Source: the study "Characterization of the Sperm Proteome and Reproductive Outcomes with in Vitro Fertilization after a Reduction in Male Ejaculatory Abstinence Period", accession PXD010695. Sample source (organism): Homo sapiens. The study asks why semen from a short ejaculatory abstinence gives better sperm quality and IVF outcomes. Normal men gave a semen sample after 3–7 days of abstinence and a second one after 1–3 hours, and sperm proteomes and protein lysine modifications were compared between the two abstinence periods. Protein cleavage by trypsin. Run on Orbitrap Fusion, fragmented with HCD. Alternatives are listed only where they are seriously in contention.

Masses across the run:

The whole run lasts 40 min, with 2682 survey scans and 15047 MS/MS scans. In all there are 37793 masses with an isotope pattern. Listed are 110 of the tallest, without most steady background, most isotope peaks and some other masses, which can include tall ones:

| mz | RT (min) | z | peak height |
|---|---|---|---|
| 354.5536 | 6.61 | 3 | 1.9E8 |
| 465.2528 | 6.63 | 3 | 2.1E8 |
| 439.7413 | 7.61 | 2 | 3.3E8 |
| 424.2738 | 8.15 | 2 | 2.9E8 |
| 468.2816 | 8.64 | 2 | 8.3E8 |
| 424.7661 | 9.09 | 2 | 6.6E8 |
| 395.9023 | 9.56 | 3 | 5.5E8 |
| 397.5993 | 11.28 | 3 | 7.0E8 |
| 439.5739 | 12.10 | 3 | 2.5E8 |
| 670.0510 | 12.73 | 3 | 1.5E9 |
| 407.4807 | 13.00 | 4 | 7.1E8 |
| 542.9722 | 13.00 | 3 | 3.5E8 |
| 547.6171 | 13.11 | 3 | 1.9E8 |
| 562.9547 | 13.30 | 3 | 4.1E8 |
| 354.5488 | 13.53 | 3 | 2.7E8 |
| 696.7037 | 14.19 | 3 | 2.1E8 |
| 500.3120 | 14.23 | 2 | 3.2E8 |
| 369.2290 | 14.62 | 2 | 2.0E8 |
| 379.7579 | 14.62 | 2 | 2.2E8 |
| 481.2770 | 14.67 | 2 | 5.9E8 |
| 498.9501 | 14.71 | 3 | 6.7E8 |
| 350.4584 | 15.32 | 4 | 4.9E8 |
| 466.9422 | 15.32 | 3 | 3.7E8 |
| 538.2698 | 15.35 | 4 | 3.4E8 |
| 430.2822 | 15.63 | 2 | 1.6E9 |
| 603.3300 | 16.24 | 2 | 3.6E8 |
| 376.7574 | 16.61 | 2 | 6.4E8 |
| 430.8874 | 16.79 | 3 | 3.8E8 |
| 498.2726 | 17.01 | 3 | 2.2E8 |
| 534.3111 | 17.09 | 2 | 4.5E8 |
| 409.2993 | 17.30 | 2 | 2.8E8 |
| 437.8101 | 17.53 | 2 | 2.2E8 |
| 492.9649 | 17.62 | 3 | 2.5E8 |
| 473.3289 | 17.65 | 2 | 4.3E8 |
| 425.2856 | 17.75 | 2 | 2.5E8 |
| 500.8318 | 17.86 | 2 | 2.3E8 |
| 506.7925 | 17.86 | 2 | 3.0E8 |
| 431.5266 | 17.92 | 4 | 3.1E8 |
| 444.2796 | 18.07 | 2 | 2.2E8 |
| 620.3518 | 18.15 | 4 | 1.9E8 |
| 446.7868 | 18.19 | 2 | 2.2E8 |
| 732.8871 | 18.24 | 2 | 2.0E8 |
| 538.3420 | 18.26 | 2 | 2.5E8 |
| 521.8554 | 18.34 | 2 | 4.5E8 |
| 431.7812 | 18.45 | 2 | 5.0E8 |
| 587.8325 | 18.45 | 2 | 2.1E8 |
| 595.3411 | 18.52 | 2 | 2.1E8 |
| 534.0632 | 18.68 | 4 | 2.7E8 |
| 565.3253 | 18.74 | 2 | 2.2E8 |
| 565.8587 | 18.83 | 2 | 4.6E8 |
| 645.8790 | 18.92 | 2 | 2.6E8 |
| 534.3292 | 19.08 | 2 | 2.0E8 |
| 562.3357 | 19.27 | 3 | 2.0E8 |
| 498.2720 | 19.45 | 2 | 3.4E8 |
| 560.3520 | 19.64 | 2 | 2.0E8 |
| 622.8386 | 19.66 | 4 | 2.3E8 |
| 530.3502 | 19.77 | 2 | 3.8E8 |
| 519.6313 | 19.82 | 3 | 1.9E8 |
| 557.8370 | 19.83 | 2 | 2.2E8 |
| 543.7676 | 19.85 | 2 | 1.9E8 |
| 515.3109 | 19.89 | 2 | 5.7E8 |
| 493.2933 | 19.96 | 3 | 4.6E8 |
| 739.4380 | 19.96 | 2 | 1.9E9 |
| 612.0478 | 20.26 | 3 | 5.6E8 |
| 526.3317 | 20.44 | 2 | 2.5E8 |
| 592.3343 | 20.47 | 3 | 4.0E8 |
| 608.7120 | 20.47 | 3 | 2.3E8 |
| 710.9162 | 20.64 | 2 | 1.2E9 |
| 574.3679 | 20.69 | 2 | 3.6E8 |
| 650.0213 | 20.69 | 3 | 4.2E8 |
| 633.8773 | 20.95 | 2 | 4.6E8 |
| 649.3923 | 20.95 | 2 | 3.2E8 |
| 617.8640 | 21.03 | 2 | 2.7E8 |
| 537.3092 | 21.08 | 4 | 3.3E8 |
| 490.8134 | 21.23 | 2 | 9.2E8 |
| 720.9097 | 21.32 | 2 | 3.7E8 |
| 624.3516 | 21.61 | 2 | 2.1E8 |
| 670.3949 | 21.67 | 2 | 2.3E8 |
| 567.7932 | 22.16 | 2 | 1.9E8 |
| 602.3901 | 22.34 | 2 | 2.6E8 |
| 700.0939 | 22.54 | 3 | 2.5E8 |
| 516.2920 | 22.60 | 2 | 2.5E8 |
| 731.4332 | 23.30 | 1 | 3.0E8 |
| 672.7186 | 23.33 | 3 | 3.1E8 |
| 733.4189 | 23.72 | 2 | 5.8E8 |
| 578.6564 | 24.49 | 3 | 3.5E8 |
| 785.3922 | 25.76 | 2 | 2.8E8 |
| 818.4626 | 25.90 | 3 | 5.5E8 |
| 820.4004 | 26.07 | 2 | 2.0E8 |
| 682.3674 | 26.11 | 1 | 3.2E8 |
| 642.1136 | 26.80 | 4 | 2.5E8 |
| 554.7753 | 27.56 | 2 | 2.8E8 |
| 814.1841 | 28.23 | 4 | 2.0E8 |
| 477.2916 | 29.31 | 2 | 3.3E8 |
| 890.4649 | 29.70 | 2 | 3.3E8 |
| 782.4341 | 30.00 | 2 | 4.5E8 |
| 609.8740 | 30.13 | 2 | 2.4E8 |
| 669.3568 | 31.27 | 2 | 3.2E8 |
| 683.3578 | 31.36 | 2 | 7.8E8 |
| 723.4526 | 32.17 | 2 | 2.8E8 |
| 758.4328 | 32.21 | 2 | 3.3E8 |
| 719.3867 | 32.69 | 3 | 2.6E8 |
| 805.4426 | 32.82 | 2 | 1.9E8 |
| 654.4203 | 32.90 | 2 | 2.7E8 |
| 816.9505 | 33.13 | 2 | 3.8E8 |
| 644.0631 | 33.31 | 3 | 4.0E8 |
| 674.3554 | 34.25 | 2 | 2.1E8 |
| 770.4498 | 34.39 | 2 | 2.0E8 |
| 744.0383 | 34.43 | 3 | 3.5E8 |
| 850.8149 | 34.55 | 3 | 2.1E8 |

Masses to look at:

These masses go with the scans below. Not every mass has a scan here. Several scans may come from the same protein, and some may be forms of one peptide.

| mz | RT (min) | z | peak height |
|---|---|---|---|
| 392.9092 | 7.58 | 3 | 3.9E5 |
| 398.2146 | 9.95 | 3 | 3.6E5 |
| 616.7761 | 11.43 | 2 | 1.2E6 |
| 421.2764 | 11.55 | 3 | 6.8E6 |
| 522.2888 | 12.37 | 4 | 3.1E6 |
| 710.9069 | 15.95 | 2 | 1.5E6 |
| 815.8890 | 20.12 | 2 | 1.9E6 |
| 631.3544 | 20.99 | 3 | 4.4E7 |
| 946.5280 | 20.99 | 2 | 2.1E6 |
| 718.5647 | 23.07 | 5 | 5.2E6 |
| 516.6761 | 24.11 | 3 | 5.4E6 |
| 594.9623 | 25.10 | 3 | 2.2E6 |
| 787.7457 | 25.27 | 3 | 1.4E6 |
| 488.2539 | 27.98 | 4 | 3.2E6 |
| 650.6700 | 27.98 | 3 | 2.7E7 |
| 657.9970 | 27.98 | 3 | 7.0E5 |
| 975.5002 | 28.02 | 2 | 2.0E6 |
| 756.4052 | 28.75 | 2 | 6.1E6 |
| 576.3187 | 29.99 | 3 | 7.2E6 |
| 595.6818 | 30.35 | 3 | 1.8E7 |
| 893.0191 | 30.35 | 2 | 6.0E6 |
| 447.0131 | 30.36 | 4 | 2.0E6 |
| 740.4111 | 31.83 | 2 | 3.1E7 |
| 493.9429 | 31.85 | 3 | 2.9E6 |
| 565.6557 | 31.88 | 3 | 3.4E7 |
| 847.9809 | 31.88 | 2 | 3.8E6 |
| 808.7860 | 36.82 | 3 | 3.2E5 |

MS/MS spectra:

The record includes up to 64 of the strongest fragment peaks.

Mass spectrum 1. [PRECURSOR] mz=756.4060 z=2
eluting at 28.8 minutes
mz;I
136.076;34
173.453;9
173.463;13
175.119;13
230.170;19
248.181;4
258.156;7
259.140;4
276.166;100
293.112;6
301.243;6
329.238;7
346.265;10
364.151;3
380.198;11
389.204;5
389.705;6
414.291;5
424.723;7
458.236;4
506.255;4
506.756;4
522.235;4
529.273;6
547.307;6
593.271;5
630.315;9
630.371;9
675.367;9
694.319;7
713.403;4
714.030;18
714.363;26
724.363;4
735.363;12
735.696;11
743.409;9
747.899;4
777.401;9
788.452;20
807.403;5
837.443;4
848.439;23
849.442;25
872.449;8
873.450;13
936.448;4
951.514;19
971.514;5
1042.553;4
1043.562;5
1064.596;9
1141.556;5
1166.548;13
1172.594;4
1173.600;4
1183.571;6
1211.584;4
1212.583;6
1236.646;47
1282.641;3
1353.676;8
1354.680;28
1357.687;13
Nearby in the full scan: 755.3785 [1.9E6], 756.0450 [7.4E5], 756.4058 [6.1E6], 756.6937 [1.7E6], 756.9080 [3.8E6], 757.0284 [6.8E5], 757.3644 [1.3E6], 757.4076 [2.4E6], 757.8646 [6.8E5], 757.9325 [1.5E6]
Assigned peaks: {"y1 +R": 175.119, "y2 +T": 276.166, "y6": 724.363, "y7 +L": 837.443, "y9 +W[Dioxidation]Q": 1183.571, "b1 +[TMT6plex]-V": 329.238, "b2 +W[Dioxidation]": 547.307, "b3 +Q": 675.367, "b4 +L": 788.452, "b5 +Y": 951.514, "b6 +I": 1064.596, "b8 +GD": 1236.646, "y2-H2O": 258.156, "y2-NH3": 259.140, "y9-NH3": 1166.548, "a1": 301.243, "precursor-NH3++": 747.899, "Imm-Y": 136.076, "whole tag": 230.170}
ID: [TMT6plex]-VW[Dioxidation]QLYIGDTR
ID confidence: 90%
Source protein: Glycine N-methyltransferase (GNMT, Q14749)

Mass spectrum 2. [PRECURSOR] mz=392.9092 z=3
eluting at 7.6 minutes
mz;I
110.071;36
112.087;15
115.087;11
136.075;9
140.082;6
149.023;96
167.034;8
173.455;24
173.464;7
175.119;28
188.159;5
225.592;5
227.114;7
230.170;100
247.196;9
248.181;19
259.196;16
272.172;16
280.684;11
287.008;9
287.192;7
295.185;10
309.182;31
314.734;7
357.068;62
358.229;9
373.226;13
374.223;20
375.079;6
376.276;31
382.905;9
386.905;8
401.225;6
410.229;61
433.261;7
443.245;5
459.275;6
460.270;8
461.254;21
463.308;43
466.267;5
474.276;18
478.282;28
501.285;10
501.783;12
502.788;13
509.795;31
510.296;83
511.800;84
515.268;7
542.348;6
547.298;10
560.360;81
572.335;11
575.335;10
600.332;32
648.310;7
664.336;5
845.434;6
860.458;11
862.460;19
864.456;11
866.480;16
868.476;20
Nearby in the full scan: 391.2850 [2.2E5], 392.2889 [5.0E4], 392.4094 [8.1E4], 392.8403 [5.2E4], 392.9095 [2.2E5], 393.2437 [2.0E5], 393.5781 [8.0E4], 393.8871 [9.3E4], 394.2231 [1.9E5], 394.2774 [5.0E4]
Assigned peaks: {"y1 +K[TMT6plex]": 376.276, "y2 +S": 463.308, "y3 +P": 560.360, "y3++": 280.684, "b1 +[TMT6plex]-G": 287.192, "b2 +S": 374.223, "b3 +S": 461.254, "b4++ +R": 309.182, "b6++ +PS": 401.225, "y3-H2O": 542.348, "y3-NH3++": 272.172, "b3-H2O": 443.245, "b4-NH3": 600.332, "a1": 259.196, "a3": 433.261, "precursor-H2O+++": 386.905, "Imm-R-NH3": 112.087, "whole tag": 230.170}
ID: [TMT6plex]-GSSRPSK[TMT6plex]
ID confidence: 99%
Source protein: Testis-expressed protein 54 (TEX54, A0A1B0GVG6) (or a close relative)

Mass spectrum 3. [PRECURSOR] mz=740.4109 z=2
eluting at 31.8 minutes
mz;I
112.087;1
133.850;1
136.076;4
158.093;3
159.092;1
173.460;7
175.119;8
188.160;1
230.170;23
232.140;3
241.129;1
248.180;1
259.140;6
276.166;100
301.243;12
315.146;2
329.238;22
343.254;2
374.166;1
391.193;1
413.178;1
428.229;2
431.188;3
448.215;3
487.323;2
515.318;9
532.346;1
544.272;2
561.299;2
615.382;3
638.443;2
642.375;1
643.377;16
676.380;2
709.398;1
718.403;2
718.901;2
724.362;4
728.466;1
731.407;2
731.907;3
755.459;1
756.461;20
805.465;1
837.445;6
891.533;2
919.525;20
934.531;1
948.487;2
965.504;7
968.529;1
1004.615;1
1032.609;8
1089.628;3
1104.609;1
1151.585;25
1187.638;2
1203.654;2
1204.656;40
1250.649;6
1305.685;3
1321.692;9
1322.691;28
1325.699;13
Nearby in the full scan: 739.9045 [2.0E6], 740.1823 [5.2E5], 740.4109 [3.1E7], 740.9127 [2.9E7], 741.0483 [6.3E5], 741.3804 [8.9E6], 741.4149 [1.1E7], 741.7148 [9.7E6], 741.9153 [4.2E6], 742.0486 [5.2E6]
Against scan 1, this peptide measures about 31.99 Da lighter. The peaks in common include that scan's b1, y1, y2, y6 and y7. Shifted by that mass: that scan's b2 to 515.318, b3 to 643.377, b4 to 756.461, b5 to 919.525, b6 to 1032.609.
Assigned peaks: {"y1 +R": 175.119, "y2 +T": 276.166, "y3 +D": 391.193, "y4 +G": 448.215, "y5 +I": 561.299, "y6 +Y": 724.362, "y7 +L": 837.445, "y8 +Q": 965.504, "y9 +W": 1151.585, "b1 +[TMT6plex]-V": 329.238, "b2 +W": 515.318, "b3 +Q": 643.377, "b4 +L": 756.461, "b5 +Y": 919.525, "b6 +I": 1032.609, "b7 +G": 1089.628, "b8 +D": 1204.656, "y1-NH3": 158.093, "y2-NH3": 259.140, "y3-NH3": 374.166, "y4-NH3": 431.188, "y5-NH3": 544.272, "b8-NH3": 1187.638, "a1": 301.243, "a2": 487.323, "a3": 615.382, "a4": 728.466, "a5": 891.533, "a6": 1004.615, "precursor-H2O++": 731.407, "internal-WQ": 315.146, "internal-WQL": 428.229, "Imm-R-NH3": 112.087, "Imm-Y": 136.076, "Imm-W": 159.092, "whole tag": 230.170, "precursor-H2O++ 13C": 731.907}
ID: [TMT6plex]-VWQLYIGDTR
ID confidence: 99%
Source protein: Glycine N-methyltransferase (GNMT, Q14749)

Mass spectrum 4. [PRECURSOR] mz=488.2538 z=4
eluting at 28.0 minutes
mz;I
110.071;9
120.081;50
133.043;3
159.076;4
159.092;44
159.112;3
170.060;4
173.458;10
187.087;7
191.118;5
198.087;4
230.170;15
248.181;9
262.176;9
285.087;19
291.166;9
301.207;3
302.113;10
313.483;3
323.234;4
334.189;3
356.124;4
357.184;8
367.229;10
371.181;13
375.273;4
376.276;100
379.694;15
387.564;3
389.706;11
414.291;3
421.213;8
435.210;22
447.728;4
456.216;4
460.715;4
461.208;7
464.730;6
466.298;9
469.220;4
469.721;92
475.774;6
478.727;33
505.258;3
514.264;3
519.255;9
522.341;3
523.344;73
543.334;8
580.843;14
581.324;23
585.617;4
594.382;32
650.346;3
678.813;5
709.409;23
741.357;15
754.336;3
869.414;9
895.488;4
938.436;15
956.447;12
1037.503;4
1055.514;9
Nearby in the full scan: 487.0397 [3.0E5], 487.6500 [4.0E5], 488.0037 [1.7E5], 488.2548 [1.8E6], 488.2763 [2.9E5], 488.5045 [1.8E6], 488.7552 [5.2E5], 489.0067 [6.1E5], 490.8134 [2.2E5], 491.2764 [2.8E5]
Assigned peaks: {"y1 +K[TMT6plex]": 376.276, "y2 +F": 523.344, "y2++": 262.176, "y3 +A": 594.382, "y4 +D": 709.409, "y5 +W": 895.488, "b1 +[TMT6plex]-H": 367.229, "b2 +V": 466.298, "b3 +D": 581.324, "b3++": 291.166, "b4 +C[Carbamidomethyl]": 741.357, "b4++": 371.181, "b5 +Q": 869.414, "b5++": 435.210, "b6 +S": 956.447, "b6++": 478.727, "b7 +V": 1055.514, "b9++ +WD": 678.813, "b6-H2O": 938.436, "b6-H2O++": 469.721, "b7-H2O": 1037.503, "b7-H2O++": 519.255, "internal-WD": 302.113, "Imm-H": 110.071, "Imm-F": 120.081, "Imm-C(cam)": 133.043, "Imm-W": 159.092, "whole tag": 230.170}
ID: [TMT6plex]-HVDC[Carbamidomethyl]QSVWDAFK[TMT6plex]
ID confidence: 99%
Source protein: ADP-ribosyl cyclase/cyclic ADP-ribose hydrolase 1 (CD38, P28907)

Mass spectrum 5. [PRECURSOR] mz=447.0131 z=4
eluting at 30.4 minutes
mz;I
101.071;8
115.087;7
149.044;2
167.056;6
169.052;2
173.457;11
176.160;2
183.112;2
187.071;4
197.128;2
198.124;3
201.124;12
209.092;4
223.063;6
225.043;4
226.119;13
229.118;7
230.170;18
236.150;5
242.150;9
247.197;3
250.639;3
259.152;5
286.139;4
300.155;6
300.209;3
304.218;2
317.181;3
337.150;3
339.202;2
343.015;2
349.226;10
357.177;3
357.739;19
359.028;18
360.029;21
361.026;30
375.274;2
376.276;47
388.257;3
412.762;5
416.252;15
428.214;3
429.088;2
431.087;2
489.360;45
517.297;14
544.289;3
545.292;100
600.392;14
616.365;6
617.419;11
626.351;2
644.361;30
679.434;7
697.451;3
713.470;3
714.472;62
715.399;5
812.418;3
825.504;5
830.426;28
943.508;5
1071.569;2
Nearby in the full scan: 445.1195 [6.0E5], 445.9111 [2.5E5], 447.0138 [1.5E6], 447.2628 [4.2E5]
Assigned peaks: {"y1 +K[TMT6plex]": 376.276, "y2 +L": 489.360, "y3 +Q": 617.419, "y4 +P": 714.472, "y4++": 357.739, "b1 +[TMT6plex]-W": 416.252, "b2 +E": 545.292, "b3 +V": 644.361, "b4 +A": 715.399, "b5 +D": 830.426, "b6 +L": 943.508, "b7 +Q": 1071.569, "y3-NH3": 600.392, "y4-NH3": 697.451, "y4-NH3++": 349.226, "y5-NH3": 825.504, "b3-H2O": 626.351, "b5-H2O": 812.418, "a1": 388.257, "a2": 517.297, "a3": 616.365, "internal-AD": 187.071, "internal-QP-CO": 198.124, "internal-EV-CO": 201.124, "internal-QP": 226.119, "internal-EV": 229.118, "internal-LQ": 242.150, "internal-VAD": 286.139, "internal-EVA": 300.155, "internal-LQP": 339.202, "internal-DLQ": 357.177, "internal-ADLQ": 428.214, "Imm-Q": 101.071, "whole tag": 230.170}
ID: [TMT6plex]-WEVADLQPQLK[TMT6plex]
ID confidence: 99%
Source protein: Cytochrome b-c1 complex subunit 2, mitochondrial (UQCRC2, P22695)

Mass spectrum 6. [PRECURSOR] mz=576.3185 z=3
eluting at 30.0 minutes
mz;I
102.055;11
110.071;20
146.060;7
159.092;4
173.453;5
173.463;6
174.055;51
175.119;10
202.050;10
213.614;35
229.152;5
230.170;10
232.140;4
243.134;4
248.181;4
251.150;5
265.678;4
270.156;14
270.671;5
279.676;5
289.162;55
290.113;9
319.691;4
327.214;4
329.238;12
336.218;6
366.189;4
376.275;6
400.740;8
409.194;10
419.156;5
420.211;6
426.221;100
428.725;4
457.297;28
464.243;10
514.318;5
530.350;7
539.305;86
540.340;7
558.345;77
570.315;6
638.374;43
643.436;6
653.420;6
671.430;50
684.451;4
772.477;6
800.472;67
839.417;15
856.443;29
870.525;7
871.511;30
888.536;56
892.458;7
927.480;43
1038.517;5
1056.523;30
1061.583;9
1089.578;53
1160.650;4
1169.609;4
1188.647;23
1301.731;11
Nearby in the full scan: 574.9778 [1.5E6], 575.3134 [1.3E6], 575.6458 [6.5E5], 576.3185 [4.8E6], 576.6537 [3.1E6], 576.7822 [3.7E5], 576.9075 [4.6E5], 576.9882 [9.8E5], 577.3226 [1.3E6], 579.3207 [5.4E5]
Assigned peaks: {"y1 +R": 175.119, "y2 +G": 232.140, "y3 +G": 289.162, "y4 +H": 426.221, "y4++": 213.614, "y5 +I": 539.305, "y5++": 270.156, "y6 +V": 638.374, "y6++": 319.691, "y7 +W[Dioxidation]": 856.443, "y7++": 428.725, "y8 +A": 927.480, "y8++": 464.243, "y9 +E": 1056.523, "y10 +L": 1169.609, "b1 +[TMT6plex]-V": 329.238, "b2 +Q": 457.297, "b3 +T": 558.345, "b4 +L": 671.430, "b5 +E": 800.472, "b6 +A": 871.511, "b7 +W[Dioxidation]": 1089.578, "b8 +V": 1188.647, "b9 +I": 1301.731, "y4-NH3": 409.194, "y7-NH3": 839.417, "y7-NH3++": 420.211, "y9-H2O": 1038.517, "b3-H2O": 540.340, "b4-H2O": 653.420, "a3": 530.350, "a4": 643.436, "a5": 772.477, "a7": 1061.583, "a8": 1160.650, "precursor-H2O+++": 570.315, "internal-LE": 243.134, "internal-IH": 251.150, "internal-AW[Dioxidation]": 290.113, "internal-EAW[Dioxidation]": 419.156, "Imm-E": 102.055, "Imm-H": 110.071, "Imm-W": 159.092, "whole tag": 230.170}
ID: [TMT6plex]-VQTLEAW[Dioxidation]VIHGGR
ID confidence: 90%
Source protein: ADP-ribosyl cyclase/cyclic ADP-ribose hydrolase 1 (CD38, P28907)

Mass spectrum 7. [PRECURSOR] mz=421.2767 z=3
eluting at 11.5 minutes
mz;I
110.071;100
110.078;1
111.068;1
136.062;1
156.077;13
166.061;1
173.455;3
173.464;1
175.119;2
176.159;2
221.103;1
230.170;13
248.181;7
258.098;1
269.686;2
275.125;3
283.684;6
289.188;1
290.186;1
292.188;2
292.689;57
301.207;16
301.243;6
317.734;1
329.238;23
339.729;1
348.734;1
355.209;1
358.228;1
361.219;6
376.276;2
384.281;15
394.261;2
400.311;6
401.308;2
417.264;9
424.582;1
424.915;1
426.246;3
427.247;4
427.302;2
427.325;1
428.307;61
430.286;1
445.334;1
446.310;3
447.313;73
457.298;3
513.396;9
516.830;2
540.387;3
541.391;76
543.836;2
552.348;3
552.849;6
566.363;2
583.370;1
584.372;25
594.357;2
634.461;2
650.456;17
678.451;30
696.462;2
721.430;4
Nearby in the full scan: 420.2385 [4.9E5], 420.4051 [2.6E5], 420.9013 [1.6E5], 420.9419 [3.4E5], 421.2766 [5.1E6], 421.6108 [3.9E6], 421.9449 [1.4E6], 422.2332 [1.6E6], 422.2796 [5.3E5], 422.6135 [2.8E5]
Assigned peaks: {"y1 +K[TMT6plex]": 376.276, "y2 +A": 447.313, "y3 +H": 584.372, "y3++": 292.689, "b1 +[TMT6plex]-V": 329.238, "b4 +HLV": 678.451, "b4++": 339.729, "y2-NH3": 430.286, "y3-H2O": 566.363, "a1": 301.243, "a4": 650.456, "Imm-H": 110.071, "whole tag": 230.170}
ID: [TMT6plex]-VHLVHAK[TMT6plex]
ID confidence: 75%
Other possibilities: none of these, probability 25%
Source protein: Nebulin-related-anchoring protein (NRAP, Q86VF7), if the peptide is right

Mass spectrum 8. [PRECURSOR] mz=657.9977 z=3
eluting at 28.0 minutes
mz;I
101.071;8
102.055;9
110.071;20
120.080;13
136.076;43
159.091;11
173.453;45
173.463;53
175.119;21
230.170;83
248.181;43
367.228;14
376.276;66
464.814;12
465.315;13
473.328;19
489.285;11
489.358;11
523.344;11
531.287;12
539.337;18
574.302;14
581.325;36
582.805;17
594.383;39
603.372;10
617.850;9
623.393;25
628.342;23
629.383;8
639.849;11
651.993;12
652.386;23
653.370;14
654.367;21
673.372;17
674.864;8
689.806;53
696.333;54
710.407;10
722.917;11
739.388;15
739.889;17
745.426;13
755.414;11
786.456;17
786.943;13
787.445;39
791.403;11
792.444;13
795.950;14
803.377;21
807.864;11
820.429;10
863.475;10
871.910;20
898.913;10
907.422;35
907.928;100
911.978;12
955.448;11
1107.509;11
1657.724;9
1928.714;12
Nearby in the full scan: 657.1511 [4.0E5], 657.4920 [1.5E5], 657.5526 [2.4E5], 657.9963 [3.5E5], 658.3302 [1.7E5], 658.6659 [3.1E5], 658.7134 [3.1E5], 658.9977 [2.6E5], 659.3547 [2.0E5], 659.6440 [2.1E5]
Assigned peaks: {"y1 +K[TMT6plex]": 376.276, "y2 +F": 523.344, "y3 +A": 594.383, "y9++": 696.333, "y11++ +VD": 803.377, "b1 +[TMT6plex]-H": 367.228, "b3 +VD": 581.325, "b9++": 689.806, "precursor-H2O+++": 651.993, "Imm-Q": 101.071, "Imm-H": 110.071, "Imm-F": 120.080, "Imm-W": 159.091, "whole tag": 230.170}
ID: [TMT6plex]-HVDC[Carbamidomethyl]QSVWDAFK[TMT6plex], carrying a sodium ion in place of a proton (+21.982 Da) at an undetermined site
ID confidence: 35%
Other possibilities: none of these, probability 65%
Source protein: ADP-ribosyl cyclase/cyclic ADP-ribose hydrolase 1 (CD38, P28907), if the peptide is right

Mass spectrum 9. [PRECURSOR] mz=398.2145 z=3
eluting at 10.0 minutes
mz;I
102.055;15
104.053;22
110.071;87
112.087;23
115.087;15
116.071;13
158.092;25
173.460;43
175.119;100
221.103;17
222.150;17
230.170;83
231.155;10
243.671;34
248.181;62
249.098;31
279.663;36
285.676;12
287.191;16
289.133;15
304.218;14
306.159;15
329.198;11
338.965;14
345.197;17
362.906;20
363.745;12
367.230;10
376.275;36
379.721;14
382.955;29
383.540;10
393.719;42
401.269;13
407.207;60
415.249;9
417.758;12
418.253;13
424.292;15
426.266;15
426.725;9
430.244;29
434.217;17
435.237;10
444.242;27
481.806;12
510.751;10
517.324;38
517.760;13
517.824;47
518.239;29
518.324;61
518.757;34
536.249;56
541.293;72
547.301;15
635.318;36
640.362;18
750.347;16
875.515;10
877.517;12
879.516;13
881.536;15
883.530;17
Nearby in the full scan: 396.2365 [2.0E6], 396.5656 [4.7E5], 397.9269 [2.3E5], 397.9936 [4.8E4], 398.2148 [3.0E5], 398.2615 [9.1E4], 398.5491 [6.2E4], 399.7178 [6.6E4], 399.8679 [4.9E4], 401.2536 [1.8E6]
Assigned peaks: {"y1 +R": 175.119, "y2 +M": 306.159, "y3 +T": 407.207, "y4 +E": 536.249, "y5 +V": 635.318, "y6 +D": 750.347, "b1 +[TMT6plex]-G": 287.191, "b2++ +R": 222.150, "b3++ +D": 279.663, "b4++ +V": 329.198, "b5++ +E": 393.719, "b6++ +T": 444.242, "y1-NH3": 158.092, "y2-NH3": 289.133, "y4-H2O": 518.239, "b2-NH3": 426.266, "b3-NH3": 541.293, "b4-NH3": 640.362, "b6-H2O++": 435.237, "Imm-E": 102.055, "Imm-M": 104.053, "Imm-R-NH3": 112.087, "whole tag": 230.170}
ID: [TMT6plex]-GRDVETMR
ID confidence: 99%
Source protein: Importin subunit alpha-4 (KPNA3, O00505)

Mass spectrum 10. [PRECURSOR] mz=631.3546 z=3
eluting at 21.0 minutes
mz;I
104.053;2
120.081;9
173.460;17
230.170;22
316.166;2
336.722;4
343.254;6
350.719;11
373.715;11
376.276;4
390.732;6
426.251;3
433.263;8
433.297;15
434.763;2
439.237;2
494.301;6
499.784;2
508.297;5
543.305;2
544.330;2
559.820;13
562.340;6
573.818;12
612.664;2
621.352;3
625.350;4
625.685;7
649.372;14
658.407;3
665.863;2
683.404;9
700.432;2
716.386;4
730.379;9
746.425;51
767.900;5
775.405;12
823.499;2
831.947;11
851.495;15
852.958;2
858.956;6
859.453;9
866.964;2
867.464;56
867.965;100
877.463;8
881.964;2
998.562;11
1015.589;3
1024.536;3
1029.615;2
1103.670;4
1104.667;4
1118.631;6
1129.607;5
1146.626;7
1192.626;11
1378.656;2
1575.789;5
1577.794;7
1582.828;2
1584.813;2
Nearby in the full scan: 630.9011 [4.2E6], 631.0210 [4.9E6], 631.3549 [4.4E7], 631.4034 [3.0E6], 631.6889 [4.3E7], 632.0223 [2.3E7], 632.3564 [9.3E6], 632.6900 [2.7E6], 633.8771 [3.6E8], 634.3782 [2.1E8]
Assigned peaks: {"y1 +K[TMT6plex]": 376.276, "y2 +G": 433.297, "y3 +E": 562.340, "y4 +S": 649.372, "y5 +P": 746.425, "y5++": 373.715, "y6 +M": 877.463, "y6++": 439.237, "y7 +F": 1024.536, "y9 +PA": 1192.626, "y12++ +SNR": 775.405, "b1 +[TMT6plex]-L": 343.254, "b3 +SN": 544.330, "b4 +R": 700.432, "b4++": 350.719, "b6++ +PA": 434.763, "b7 +F": 1015.589, "b7++": 508.297, "b8 +M": 1146.626, "b8++": 573.818, "b10++ +PS": 665.863, "b11++ +E": 730.379, "y6-H2O": 859.453, "b4-NH3": 683.404, "b5-NH3++": 390.732, "b6-NH3": 851.495, "b6-NH3++": 426.251, "b7-NH3": 998.562, "b7-NH3++": 499.784, "b8-NH3": 1129.607, "a8": 1118.631, "precursor-H2O+++": 625.350, "precursor-NH3+++": 625.685, "internal-PAF": 316.166, "Imm-M": 104.053, "Imm-F": 120.081, "whole tag": 230.170}
ID: [TMT6plex]-LSNRPAFMPSEGK[TMT6plex]
ID confidence: 55%
Other possibilities: [TMT6plex]-ISNRPAFMPSEGK[TMT6plex], probability 40%
Source protein: Alpha-actinin-4 (ACTN4, O43707) (or a close relative)

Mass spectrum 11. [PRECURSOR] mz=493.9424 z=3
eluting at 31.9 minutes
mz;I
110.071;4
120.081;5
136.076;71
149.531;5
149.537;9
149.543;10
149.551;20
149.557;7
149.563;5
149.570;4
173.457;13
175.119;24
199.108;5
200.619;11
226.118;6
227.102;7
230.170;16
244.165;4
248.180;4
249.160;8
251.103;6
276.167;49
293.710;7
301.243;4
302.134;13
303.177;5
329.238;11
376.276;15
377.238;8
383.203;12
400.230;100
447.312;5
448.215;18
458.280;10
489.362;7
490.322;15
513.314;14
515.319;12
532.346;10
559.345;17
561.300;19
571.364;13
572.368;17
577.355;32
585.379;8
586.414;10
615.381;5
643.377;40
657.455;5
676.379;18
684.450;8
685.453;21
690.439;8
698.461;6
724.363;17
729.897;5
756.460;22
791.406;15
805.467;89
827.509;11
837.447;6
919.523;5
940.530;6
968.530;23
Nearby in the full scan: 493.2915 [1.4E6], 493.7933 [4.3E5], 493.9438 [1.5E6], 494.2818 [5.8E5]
Same neutral mass as scan 3, in a different charge state and at about the same time. Shared peaks include scan 3's b4, b5, y1, y2, y4, y5, y6 and y7.
Assigned peaks: {"y1 +R": 175.119, "y2 +T": 276.167, "y4 +GD": 448.215, "y5 +I": 561.300, "y6 +Y": 724.363, "y7 +L": 837.447, "b1 +[TMT6plex]-V": 329.238, "b2 +W": 515.319, "b3 +Q": 643.377, "b4 +L": 756.460, "b5 +Y": 919.523, "a1": 301.243, "a3": 615.381, "Imm-Y": 136.076, "whole tag": 230.170}
ID: [TMT6plex]-VWQLYIGDTR
ID confidence: 99%
Source protein: Glycine N-methyltransferase (GNMT, Q14749)

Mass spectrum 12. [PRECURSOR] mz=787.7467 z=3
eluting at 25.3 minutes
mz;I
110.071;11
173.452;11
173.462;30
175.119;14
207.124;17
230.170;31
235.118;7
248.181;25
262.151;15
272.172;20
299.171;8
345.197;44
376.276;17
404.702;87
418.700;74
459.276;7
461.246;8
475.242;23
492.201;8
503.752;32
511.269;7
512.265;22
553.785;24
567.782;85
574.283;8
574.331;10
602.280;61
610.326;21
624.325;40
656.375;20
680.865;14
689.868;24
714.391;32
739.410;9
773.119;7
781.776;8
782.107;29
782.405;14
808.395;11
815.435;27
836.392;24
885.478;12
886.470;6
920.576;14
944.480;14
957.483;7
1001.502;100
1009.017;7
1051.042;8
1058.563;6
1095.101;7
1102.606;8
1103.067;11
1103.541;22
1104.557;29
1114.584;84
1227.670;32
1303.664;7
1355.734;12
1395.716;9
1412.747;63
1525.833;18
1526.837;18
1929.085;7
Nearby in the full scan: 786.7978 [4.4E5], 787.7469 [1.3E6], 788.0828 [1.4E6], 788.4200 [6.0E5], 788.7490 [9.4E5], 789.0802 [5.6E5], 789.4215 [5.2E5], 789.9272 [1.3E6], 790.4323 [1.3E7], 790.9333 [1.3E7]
Assigned peaks: {"y1 +R": 175.119, "y2 +S": 262.151, "y6": 714.391, "y7 +T": 815.435, "y8 +E": 944.480, "y9 +G": 1001.502, "y10 +L": 1114.584, "y11 +I": 1227.670, "y12 +Q": 1355.734, "y13 +G": 1412.747, "y14 +L": 1525.833, "y18++": 1009.017, "b1 +[TMT6plex]-D": 345.197, "b3 +PC[Carbamidomethyl]": 602.280, "b5 +PH": 836.392, "b5++": 418.700, "b6++ +L": 475.242, "b7++ +G": 503.752, "b8++ +Q": 567.782, "b9++ +I": 624.325, "b10++ +L": 680.865, "y13-NH3": 1395.716, "a3": 574.283, "a5": 808.395, "internal-PH-CO": 207.124, "internal-PH": 235.118, "internal-LGQ": 299.171, "internal-PC[Carbamidomethyl]PH": 492.201, "Imm-H": 110.071, "whole tag": 230.170, "y14 13C": 1526.837}
ID: [TMT6plex]-DPC[Carbamidomethyl]PHLGQILGETPQNLSR
ID confidence: 99%
Source protein: Spermatogenesis-associated protein 31C1 (SPATA31C1, P0DKV0) (or a close relative)

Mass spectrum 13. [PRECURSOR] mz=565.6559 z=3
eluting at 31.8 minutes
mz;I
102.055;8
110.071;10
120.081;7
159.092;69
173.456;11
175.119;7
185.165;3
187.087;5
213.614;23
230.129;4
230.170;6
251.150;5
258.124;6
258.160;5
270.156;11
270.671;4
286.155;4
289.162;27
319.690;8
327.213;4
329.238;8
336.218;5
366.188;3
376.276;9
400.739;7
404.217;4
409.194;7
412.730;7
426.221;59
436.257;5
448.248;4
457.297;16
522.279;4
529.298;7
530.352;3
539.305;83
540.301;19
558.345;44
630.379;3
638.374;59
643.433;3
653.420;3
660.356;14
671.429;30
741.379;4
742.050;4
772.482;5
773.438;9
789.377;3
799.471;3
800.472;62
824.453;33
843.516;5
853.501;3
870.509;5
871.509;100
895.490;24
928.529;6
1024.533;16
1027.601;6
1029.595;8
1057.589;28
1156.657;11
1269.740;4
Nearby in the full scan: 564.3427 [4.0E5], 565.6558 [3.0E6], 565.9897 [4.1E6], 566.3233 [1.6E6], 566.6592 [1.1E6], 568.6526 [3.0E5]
Against scan 6, the neutral mass is about 31.99 Da lighter. The peaks in common include scan 6's y1, y3, y4, y4++, y5, y5++, y6 and y6++. Shifted by that mass, divided by the ion's charge: that scan's b7 to 1057.589, b8 to 1156.657, b9 to 1269.740, y7 to 824.453, y7++ to 412.730.
Assigned peaks: {"y1 +R": 175.119, "y3 +GG": 289.162, "y4 +H": 426.221, "y4++": 213.614, "y5 +I": 539.305, "y5++": 270.156, "y6 +V": 638.374, "y6++": 319.690, "y7 +W": 824.453, "y7++": 412.730, "y8 +A": 895.490, "y8++": 448.248, "y9 +E": 1024.533, "b1 +[TMT6plex]-V": 329.238, "b2 +Q": 457.297, "b3 +T": 558.345, "b4 +L": 671.429, "b5 +E": 800.472, "b6 +A": 871.509, "b7 +W": 1057.589, "b8 +V": 1156.657, "b9 +I": 1269.740, "y4-NH3": 409.194, "y5-NH3": 522.279, "y7-NH3++": 404.217, "b4-H2O": 653.420, "b6-H2O": 853.501, "a3": 530.352, "a4": 643.433, "a5": 772.482, "a6": 843.516, "a7": 1029.595, "internal-AW-CO": 230.129, "internal-IH": 251.150, "internal-AW": 258.124, "internal-WV-CO": 258.160, "internal-WV": 286.155, "Imm-E": 102.055, "Imm-H": 110.071, "Imm-W": 159.092, "whole tag": 230.170}
ID: [TMT6plex]-VQTLEAWVIHGGR
ID confidence: 99%
Source protein: ADP-ribosyl cyclase/cyclic ADP-ribose hydrolase 1 (CD38, P28907)

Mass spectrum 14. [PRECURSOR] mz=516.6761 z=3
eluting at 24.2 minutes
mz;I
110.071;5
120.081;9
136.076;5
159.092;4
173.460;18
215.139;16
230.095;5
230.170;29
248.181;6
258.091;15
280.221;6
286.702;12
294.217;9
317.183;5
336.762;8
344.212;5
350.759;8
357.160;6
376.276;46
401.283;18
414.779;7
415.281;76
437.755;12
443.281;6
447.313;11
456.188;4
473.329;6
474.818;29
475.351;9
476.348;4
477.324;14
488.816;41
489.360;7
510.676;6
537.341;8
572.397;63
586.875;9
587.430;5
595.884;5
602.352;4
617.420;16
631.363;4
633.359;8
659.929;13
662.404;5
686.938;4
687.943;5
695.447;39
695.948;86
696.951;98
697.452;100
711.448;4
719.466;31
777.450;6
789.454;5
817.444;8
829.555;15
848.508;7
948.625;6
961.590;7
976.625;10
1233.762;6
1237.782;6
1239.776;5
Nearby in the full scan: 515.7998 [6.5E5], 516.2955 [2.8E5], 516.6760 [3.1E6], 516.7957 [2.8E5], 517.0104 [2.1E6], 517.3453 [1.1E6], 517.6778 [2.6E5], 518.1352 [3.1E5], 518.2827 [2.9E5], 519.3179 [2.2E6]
Assigned peaks: {"y1 +K[TMT6plex]": 376.276, "y3 +PV": 572.397, "y3++": 286.702, "y4 +F": 719.466, "y5 +E": 848.508, "y6 +L": 961.590, "b1 +[TMT6plex]-K[TMT6plex]": 587.430, "b1++": 294.217, "b2++ +L": 350.759, "b3 +E": 829.555, "b3++": 415.281, "b4 +F": 976.625, "b4++": 488.816, "b5++ +P": 537.341, "b6++ +V": 586.875, "a4": 948.625, "precursor-H2O+++": 510.676, "Imm-F": 120.081, "whole tag": 230.170}
ID: [TMT6plex]-K[TMT6plex]LEFPVK[TMT6plex]
ID confidence: 99%
Source protein: Isoform 2 of Serine/threonine-protein phosphatase 2A 65 kDa regulatory subunit A beta isoform (PPP2R1B, P30154-2) (or a close relative)

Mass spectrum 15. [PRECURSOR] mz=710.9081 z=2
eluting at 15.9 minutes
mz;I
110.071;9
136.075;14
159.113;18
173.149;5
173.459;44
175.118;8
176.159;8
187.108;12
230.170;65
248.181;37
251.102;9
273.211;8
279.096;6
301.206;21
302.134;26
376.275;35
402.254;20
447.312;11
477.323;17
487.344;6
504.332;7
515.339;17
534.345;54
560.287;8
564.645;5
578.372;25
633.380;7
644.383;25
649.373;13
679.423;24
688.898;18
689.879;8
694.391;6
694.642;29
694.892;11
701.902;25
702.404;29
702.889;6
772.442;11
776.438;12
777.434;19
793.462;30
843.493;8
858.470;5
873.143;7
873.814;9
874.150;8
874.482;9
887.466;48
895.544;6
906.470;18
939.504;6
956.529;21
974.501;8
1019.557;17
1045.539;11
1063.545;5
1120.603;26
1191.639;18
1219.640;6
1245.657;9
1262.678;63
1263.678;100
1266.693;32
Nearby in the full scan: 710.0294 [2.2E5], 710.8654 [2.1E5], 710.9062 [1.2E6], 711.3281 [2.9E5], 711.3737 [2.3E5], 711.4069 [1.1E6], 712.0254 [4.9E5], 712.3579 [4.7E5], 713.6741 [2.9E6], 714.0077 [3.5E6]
Assigned peaks: {"y1 +K[TMT6plex]": 376.275, "y2 +A": 447.312, "y3 +S": 534.345, "y4 +D": 649.373, "y5 +Q": 777.434, "y6 +E": 906.470, "y7 +L": 1019.557, "y8 +T": 1120.603, "b1 +[TMT6plex]-A": 301.206, "b2 +T": 402.254, "b3 +L": 515.339, "b4 +E": 644.383, "b5 +Q": 772.442, "b6 +D": 887.466, "b7 +S": 974.501, "b8 +A": 1045.539, "a1": 273.211, "a3": 487.344, "precursor-H2O++": 701.902, "whole tag": 230.170, "precursor-H2O++ 13C": 702.404}
ID: [TMT6plex]-ATLEQDSAK[TMT6plex]
ID confidence: 99%
Source protein: Early endosome antigen 1 (EEA1, Q15075)

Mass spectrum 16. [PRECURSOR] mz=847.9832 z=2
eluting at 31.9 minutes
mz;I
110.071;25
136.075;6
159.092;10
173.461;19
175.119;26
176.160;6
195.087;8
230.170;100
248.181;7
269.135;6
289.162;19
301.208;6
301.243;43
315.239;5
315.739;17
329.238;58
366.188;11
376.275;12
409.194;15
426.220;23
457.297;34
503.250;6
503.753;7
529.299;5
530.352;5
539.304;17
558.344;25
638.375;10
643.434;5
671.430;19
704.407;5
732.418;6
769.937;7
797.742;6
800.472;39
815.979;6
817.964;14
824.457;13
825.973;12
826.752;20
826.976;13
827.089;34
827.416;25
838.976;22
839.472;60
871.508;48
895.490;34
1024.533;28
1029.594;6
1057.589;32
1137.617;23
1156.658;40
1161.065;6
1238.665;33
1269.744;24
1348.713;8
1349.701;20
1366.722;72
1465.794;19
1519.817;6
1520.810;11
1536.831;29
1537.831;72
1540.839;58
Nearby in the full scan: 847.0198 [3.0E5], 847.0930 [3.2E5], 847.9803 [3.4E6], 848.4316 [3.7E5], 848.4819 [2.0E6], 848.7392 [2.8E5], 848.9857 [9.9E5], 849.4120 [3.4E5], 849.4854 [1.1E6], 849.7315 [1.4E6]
The same neutral mass as scan 13, at another charge and at about the same time. Recurring here: scan 13's y1, y3, y4, y5, y6, y7, y8 and y9.
Assigned peaks: {"y1 +R": 175.119, "y3 +GG": 289.162, "y4 +H": 426.220, "y5 +I": 539.304, "y6 +V": 638.375, "y7 +W": 824.457, "y8 +A": 895.490, "y9 +E": 1024.533, "y10 +L": 1137.617, "y11 +T": 1238.665, "y12 +Q": 1366.722, "b1 +[TMT6plex]-V": 329.238, "b2 +Q": 457.297, "b3 +T": 558.344, "b4 +L": 671.430, "b5 +E": 800.472, "b6 +A": 871.508, "b7 +W": 1057.589, "b8 +V": 1156.658, "b9 +I": 1269.744, "b11++ +HG": 732.418, "y4-NH3": 409.194, "y12-H2O": 1348.713, "y12-NH3": 1349.701, "a1": 301.243, "a3": 530.352, "a4": 643.434, "a7": 1029.594, "precursor-H2O++": 838.976, "precursor-NH3++": 839.472, "internal-HG": 195.087, "Imm-H": 110.071, "Imm-W": 159.092, "whole tag": 230.170}
ID: [TMT6plex]-VQTLEAWVIHGGR
ID confidence: 99%
Source protein: ADP-ribosyl cyclase/cyclic ADP-ribose hydrolase 1 (CD38, P28907)

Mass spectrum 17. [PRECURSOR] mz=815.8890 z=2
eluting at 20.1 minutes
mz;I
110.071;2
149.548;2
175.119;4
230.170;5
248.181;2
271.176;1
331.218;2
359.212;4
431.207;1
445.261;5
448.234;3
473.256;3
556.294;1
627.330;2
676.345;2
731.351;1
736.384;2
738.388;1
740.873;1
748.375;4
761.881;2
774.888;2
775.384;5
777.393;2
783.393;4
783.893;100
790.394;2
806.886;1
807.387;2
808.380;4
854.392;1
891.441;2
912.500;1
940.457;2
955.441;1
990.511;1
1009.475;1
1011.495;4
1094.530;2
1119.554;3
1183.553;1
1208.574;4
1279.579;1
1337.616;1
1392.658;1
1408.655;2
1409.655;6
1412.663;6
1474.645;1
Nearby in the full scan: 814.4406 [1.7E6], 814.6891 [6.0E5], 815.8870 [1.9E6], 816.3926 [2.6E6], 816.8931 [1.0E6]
Assigned peaks: {"y1 +R": 175.119, "y3 +C[Carbamidomethyl]L": 448.234, "y5 +VE": 676.345, "y6 +T": 777.393, "y7 +Y": 940.457, "y8 +A": 1011.495, "b1 +[TMT6plex]-E": 359.212, "b2 +N": 473.256, "b5 +M[Oxidation]AY": 854.392, "b6 +T": 955.441, "b8 +VE": 1183.553, "y2-NH3": 271.176, "y3-NH3": 431.207, "y9-CH4SO": 1094.530, "y10-CH4SO": 1208.574, "b3-CH4SO": 556.294, "b4-CH4SO": 627.330, "b5-CH4SO": 790.394, "b6-CH4SO": 891.441, "b7-CH4SO": 990.511, "b8-CH4SO": 1119.554, "b9-CH4SO": 1279.579, "b10-CH4SO": 1392.658, "a1": 331.218, "a2": 445.261, "precursor-CH4SO++": 783.893, "precursor-H2O++": 806.886, "precursor-NH3++": 807.387, "whole tag": 230.170}
ID: [TMT6plex]-ENM[Oxidation]AYTVEC[Carbamidomethyl]LR
ID confidence: 99%
Source protein: Cytochrome b-c1 complex subunit 2, mitochondrial (UQCRC2, P22695)

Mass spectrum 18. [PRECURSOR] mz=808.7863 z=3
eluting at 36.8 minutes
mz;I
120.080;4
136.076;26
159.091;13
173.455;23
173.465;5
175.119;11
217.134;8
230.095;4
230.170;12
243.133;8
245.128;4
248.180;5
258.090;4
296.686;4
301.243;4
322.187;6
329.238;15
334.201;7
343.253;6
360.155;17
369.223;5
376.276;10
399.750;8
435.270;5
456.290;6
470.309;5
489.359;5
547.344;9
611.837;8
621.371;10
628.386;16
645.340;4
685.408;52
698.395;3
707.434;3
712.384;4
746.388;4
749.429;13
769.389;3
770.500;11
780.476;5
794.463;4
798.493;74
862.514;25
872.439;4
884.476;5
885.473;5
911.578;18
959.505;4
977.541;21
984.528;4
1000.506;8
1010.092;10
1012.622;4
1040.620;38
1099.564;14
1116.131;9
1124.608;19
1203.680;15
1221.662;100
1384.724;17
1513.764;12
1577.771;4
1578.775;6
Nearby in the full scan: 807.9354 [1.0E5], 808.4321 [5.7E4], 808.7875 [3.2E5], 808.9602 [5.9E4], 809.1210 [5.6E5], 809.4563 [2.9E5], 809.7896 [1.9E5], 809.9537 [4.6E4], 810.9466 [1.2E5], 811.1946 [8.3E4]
Assigned peaks: {"y1 +R": 175.119, "y2 +F": 322.187, "y3 +I": 435.270, "y5 +SV": 621.371, "y6 +Q": 749.429, "y7 +L": 862.514, "y8 +D": 977.541, "y9 +F": 1124.608, "y10 +P": 1221.662, "y11 +Y": 1384.724, "y12 +E": 1513.764, "b1 +[TMT6plex]-V": 329.238, "b4 +PTT": 628.386, "b5 +G": 685.408, "b6 +I": 798.493, "b7 +I": 911.578, "b8 +E": 1040.620, "b9 +Y": 1203.680, "b6-H2O": 780.476, "a1": 301.243, "a6": 770.500, "a8": 1012.622, "internal-PF-CO": 217.134, "internal-IE": 243.133, "internal-PF": 245.128, "internal-PFD": 360.155, "Imm-F": 120.080, "Imm-Y": 136.076, "whole tag": 230.170}
ID: [TMT6plex]-VPTTGIIEYPFDLQSVIFR
ID confidence: 99%
Source protein: Guanine nucleotide-binding protein G(q) subunit alpha (GNAQ, P50148)

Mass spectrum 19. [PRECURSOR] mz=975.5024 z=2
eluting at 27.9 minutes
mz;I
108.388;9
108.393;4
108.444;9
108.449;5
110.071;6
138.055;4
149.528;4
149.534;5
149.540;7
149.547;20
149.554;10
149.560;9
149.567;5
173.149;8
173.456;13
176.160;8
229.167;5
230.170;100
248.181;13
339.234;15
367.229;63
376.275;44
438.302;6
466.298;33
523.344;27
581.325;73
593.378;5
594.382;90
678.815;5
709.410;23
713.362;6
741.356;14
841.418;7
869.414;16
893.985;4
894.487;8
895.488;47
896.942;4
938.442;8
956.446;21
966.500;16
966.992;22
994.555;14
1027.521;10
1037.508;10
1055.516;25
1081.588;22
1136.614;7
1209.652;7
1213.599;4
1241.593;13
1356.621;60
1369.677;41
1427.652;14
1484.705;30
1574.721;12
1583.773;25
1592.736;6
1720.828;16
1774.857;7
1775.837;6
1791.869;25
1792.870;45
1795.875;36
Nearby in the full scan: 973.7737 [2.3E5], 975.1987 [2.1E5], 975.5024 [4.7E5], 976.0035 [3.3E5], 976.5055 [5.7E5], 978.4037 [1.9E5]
The same neutral mass as scan 4, in a different charge state and at about the same time. Recurring here: that scan's b6, b7, b9++, y1, y2, y3, y4 and y5.
Assigned peaks: {"y1 +K[TMT6plex]": 376.275, "y2 +F": 523.344, "y3 +A": 594.382, "y4 +D": 709.410, "y5 +W": 895.488, "y6 +V": 994.555, "y7 +S": 1081.588, "y8 +Q": 1209.652, "y9 +C[Carbamidomethyl]": 1369.677, "y10 +D": 1484.705, "y11 +V": 1583.773, "b1 +[TMT6plex]-H": 367.229, "b2 +V": 466.298, "b3 +D": 581.325, "b4 +C[Carbamidomethyl]": 741.356, "b5 +Q": 869.414, "b6 +S": 956.446, "b7 +V": 1055.516, "b8 +W": 1241.593, "b9 +D": 1356.621, "b9++": 678.815, "b10 +A": 1427.652, "b11 +F": 1574.721, "b6-H2O": 938.442, "b7-H2O": 1037.508, "a1": 339.234, "a2": 438.302, "a4": 713.362, "a5": 841.418, "a7": 1027.521, "a8": 1213.599, "precursor-H2O++": 966.500, "precursor-NH3++": 966.992, "Imm-H": 110.071, "whole tag": 230.170}
ID: [TMT6plex]-HVDC[Carbamidomethyl]QSVWDAFK[TMT6plex]
ID confidence: 99%
Source protein: ADP-ribosyl cyclase/cyclic ADP-ribose hydrolase 1 (CD38, P28907)

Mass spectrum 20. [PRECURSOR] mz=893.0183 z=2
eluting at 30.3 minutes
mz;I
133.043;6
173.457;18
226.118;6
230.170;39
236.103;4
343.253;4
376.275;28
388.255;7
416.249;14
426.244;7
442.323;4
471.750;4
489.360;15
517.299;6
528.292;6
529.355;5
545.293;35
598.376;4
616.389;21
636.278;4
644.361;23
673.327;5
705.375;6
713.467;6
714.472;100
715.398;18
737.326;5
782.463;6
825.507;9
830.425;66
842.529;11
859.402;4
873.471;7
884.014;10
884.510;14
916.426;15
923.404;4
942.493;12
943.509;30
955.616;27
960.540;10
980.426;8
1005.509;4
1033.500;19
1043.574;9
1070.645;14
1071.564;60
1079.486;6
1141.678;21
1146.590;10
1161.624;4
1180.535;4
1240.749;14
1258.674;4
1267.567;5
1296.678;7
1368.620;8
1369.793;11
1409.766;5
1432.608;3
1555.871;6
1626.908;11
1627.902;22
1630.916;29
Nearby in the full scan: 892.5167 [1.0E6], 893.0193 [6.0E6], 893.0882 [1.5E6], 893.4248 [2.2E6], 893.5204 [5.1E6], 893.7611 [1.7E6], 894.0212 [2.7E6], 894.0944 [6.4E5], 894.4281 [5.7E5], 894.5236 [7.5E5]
The same neutral mass as scan 5, in a different charge state and at about the same time. Recurring here: that scan's b3, b4, b5, b6, b7, y1, y2 and y4.
Assigned peaks: {"y1 +K[TMT6plex]": 376.275, "y2 +L": 489.360, "y4 +PQ": 714.472, "y5 +Q": 842.529, "y6 +L": 955.616, "y7 +D": 1070.645, "y8 +A": 1141.678, "y9 +V": 1240.749, "y10 +E": 1369.793, "b1 +[TMT6plex]-W": 416.249, "b2 +E": 545.293, "b3 +V": 644.361, "b4 +A": 715.398, "b5 +D": 830.425, "b6 +L": 943.509, "b7 +Q": 1071.564, "b9 +PQ": 1296.678, "b10 +L": 1409.766, "y5-NH3": 825.507, "a1": 388.255, "a2": 517.299, "a7": 1043.574, "precursor-H2O++": 884.014, "precursor-NH3++": 884.510, "internal-QP": 226.118, "whole tag": 230.170}
ID: [TMT6plex]-WEVADLQPQLK[TMT6plex]
ID confidence: 99%
Source protein: Cytochrome b-c1 complex subunit 2, mitochondrial (UQCRC2, P22695)
Apparently also in the isolation window: [TMT6plex]-LVSSPC[Carbamidomethyl]C[Carbamidomethyl]IVTSTYGWTANM[Oxidation]ER (3+), giving b2 442.323, b3 529.355, b4 616.389, y5 636.278, y6 737.326, b6 873.471, y7 923.404, y8 980.426, b7 1033.500, b8 1146.590, y12 1432.608

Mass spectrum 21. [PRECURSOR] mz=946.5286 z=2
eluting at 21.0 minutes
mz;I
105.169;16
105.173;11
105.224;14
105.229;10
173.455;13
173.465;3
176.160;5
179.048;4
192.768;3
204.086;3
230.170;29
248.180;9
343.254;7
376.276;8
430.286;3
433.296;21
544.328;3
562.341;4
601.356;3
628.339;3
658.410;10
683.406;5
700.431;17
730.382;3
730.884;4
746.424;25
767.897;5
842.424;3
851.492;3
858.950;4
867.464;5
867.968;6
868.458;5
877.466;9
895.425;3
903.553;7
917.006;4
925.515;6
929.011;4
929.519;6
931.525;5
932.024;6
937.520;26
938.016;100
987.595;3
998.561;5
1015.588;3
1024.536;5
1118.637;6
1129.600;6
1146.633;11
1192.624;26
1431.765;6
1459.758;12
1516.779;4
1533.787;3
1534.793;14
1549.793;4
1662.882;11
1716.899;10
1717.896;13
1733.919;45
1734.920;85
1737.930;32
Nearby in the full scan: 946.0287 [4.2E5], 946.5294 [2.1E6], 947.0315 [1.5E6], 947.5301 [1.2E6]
Assigned peaks: {"y1 +K[TMT6plex]": 376.276, "y2 +G": 433.296, "y3 +E": 562.341, "y5 +PS": 746.424, "y6 +M": 877.466, "y7 +F": 1024.536, "y9 +PA": 1192.624, "y12 +SNR": 1549.793, "b1 +[TMT6plex]-L": 343.254, "b2 +S": 430.286, "b3 +N": 544.328, "b4 +R": 700.431, "b7 +PAF": 1015.588, "b8 +M": 1146.633, "b11 +PSE": 1459.758, "b11++": 730.382, "b12 +G": 1516.779, "b4-NH3": 683.406, "b6-NH3": 851.492, "b7-NH3": 998.561, "b8-NH3": 1129.600, "a7": 987.595, "a8": 1118.637, "a11": 1431.765, "precursor-H2O++": 937.520, "precursor-NH3++": 938.016, "whole tag": 230.170, "b11++ 13C": 730.884}
ID: [TMT6plex]-LSNRPAFMPSEGK[TMT6plex]
ID confidence: 55%
Other possibilities: [TMT6plex]-ISNRPAFMPSEGK[TMT6plex], probability 40%
Source protein: Alpha-actinin-4 (ACTN4, O43707) (or a close relative)

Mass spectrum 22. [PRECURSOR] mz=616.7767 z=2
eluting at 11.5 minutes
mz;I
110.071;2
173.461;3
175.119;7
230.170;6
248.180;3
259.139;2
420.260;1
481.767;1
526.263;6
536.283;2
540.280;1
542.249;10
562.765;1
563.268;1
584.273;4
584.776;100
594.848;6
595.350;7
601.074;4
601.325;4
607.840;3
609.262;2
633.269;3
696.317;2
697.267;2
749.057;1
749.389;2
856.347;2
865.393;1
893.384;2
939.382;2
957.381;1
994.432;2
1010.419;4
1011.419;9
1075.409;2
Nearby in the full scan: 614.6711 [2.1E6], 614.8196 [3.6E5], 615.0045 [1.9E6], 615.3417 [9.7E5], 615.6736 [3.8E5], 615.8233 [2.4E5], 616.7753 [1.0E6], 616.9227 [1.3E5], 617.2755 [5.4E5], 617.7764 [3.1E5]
Assigned peaks: {"y1 +R": 175.119, "y4 +PYT": 536.283, "y5 +C[Carbamidomethyl]": 696.317, "y6 +C[Carbamidomethyl]": 856.347, "b3 +[TMT6plex]-M[Oxidation]C[Carbamidomethyl]C[Carbamidomethyl]": 697.267, "b5 +PY": 957.381, "y2-NH3": 259.139, "b3-CH4SO": 633.269, "b5-CH4SO": 893.384, "b5-H2O": 939.382, "b6-CH4SO": 994.432, "precursor-CH4SO++": 584.776, "whole tag": 230.170}
ID: [TMT6plex]-M[Oxidation]C[Carbamidomethyl]C[Carbamidomethyl]PYTR
ID confidence: 90%
Source protein: F-box only protein 4 (FBXO4, Q9UKT5)

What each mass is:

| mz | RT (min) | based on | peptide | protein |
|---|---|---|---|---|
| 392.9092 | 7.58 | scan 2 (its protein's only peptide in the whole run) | [TMT6plex]-GSSRPSK[TMT6plex] | TEX54 (or a close relative) (rests on one peptide) |
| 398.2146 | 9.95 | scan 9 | [TMT6plex]-GRDVETMR | KPNA3 |
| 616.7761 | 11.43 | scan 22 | [TMT6plex]-M[Oxidation]C[Carbamidomethyl]C[Carbamidomethyl]PYTR | FBXO4 |
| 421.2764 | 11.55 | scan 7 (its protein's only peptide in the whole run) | [TMT6plex]-VHLVHAK[TMT6plex] (uncertain) | NRAP, if the peptide is right (rests on one peptide) |
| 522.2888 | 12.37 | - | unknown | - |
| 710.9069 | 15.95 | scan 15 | [TMT6plex]-ATLEQDSAK[TMT6plex] | EEA1 |
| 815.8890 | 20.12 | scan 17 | [TMT6plex]-ENM[Oxidation]AYTVEC[Carbamidomethyl]LR | UQCRC2 |
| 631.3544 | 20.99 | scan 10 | [TMT6plex]-LSNRPAFMPSEGK[TMT6plex] (I or L uncertain) | ACTN4 (or a close relative) |
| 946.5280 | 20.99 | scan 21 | [TMT6plex]-LSNRPAFMPSEGK[TMT6plex] (I or L uncertain) | ACTN4 (or a close relative) |
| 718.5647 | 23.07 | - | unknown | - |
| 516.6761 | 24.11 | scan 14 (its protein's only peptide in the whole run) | [TMT6plex]-K[TMT6plex]LEFPVK[TMT6plex] | PPP2R1B (or a close relative) (rests on one peptide) |
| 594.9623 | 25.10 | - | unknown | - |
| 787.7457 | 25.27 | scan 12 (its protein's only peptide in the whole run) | [TMT6plex]-DPC[Carbamidomethyl]PHLGQILGETPQNLSR | SPATA31C1 (or a close relative) (rests on one peptide) |
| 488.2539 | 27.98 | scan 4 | [TMT6plex]-HVDC[Carbamidomethyl]QSVWDAFK[TMT6plex] | CD38 |
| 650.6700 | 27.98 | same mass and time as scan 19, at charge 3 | [TMT6plex]-HVDC[Carbamidomethyl]QSVWDAFK[TMT6plex] | CD38 |
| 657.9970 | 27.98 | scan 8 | [TMT6plex]-HVDC[Carbamidomethyl]QSVWDAFK[TMT6plex] with a sodium ion in place of a proton (+21.982 Da); the site is not settled (only a guess) | CD38, if the peptide is right |
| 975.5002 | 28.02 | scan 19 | [TMT6plex]-HVDC[Carbamidomethyl]QSVWDAFK[TMT6plex] | CD38 |
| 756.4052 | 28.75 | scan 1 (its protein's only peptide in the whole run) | [TMT6plex]-VW[Dioxidation]QLYIGDTR | GNMT (rests on one peptide) |
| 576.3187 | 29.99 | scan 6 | [TMT6plex]-VQTLEAW[Dioxidation]VIHGGR | CD38 |
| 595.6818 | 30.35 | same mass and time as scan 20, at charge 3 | [TMT6plex]-WEVADLQPQLK[TMT6plex] | UQCRC2 |
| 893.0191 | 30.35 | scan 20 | [TMT6plex]-WEVADLQPQLK[TMT6plex] | UQCRC2 |
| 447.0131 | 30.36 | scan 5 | [TMT6plex]-WEVADLQPQLK[TMT6plex] | UQCRC2 |
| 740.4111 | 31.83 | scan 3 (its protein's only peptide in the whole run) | [TMT6plex]-VWQLYIGDTR | GNMT (rests on one peptide) |
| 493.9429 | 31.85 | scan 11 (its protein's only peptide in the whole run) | [TMT6plex]-VWQLYIGDTR | GNMT (rests on one peptide) |
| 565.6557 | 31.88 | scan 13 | [TMT6plex]-VQTLEAWVIHGGR | CD38 |
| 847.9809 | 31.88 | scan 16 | [TMT6plex]-VQTLEAWVIHGGR | CD38 |
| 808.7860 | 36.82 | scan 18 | [TMT6plex]-VPTTGIIEYPFDLQSVIFR | GNAQ |

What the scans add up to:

- Scans 4, 6, 13, 16 and 19: 2 peptides of ADP-ribosyl cyclase/cyclic ADP-ribose hydrolase 1 (CD38, P28907). These scans cover residues 79-90 and 235-247 of its 300 residues. Scan 8 may belong here too.
- Scans 5, 17 and 20: 2 peptides of Cytochrome b-c1 complex subunit 2, mitochondrial (UQCRC2, P22695). These scans cover residues 117-127 and 149-159 of its 453 residues.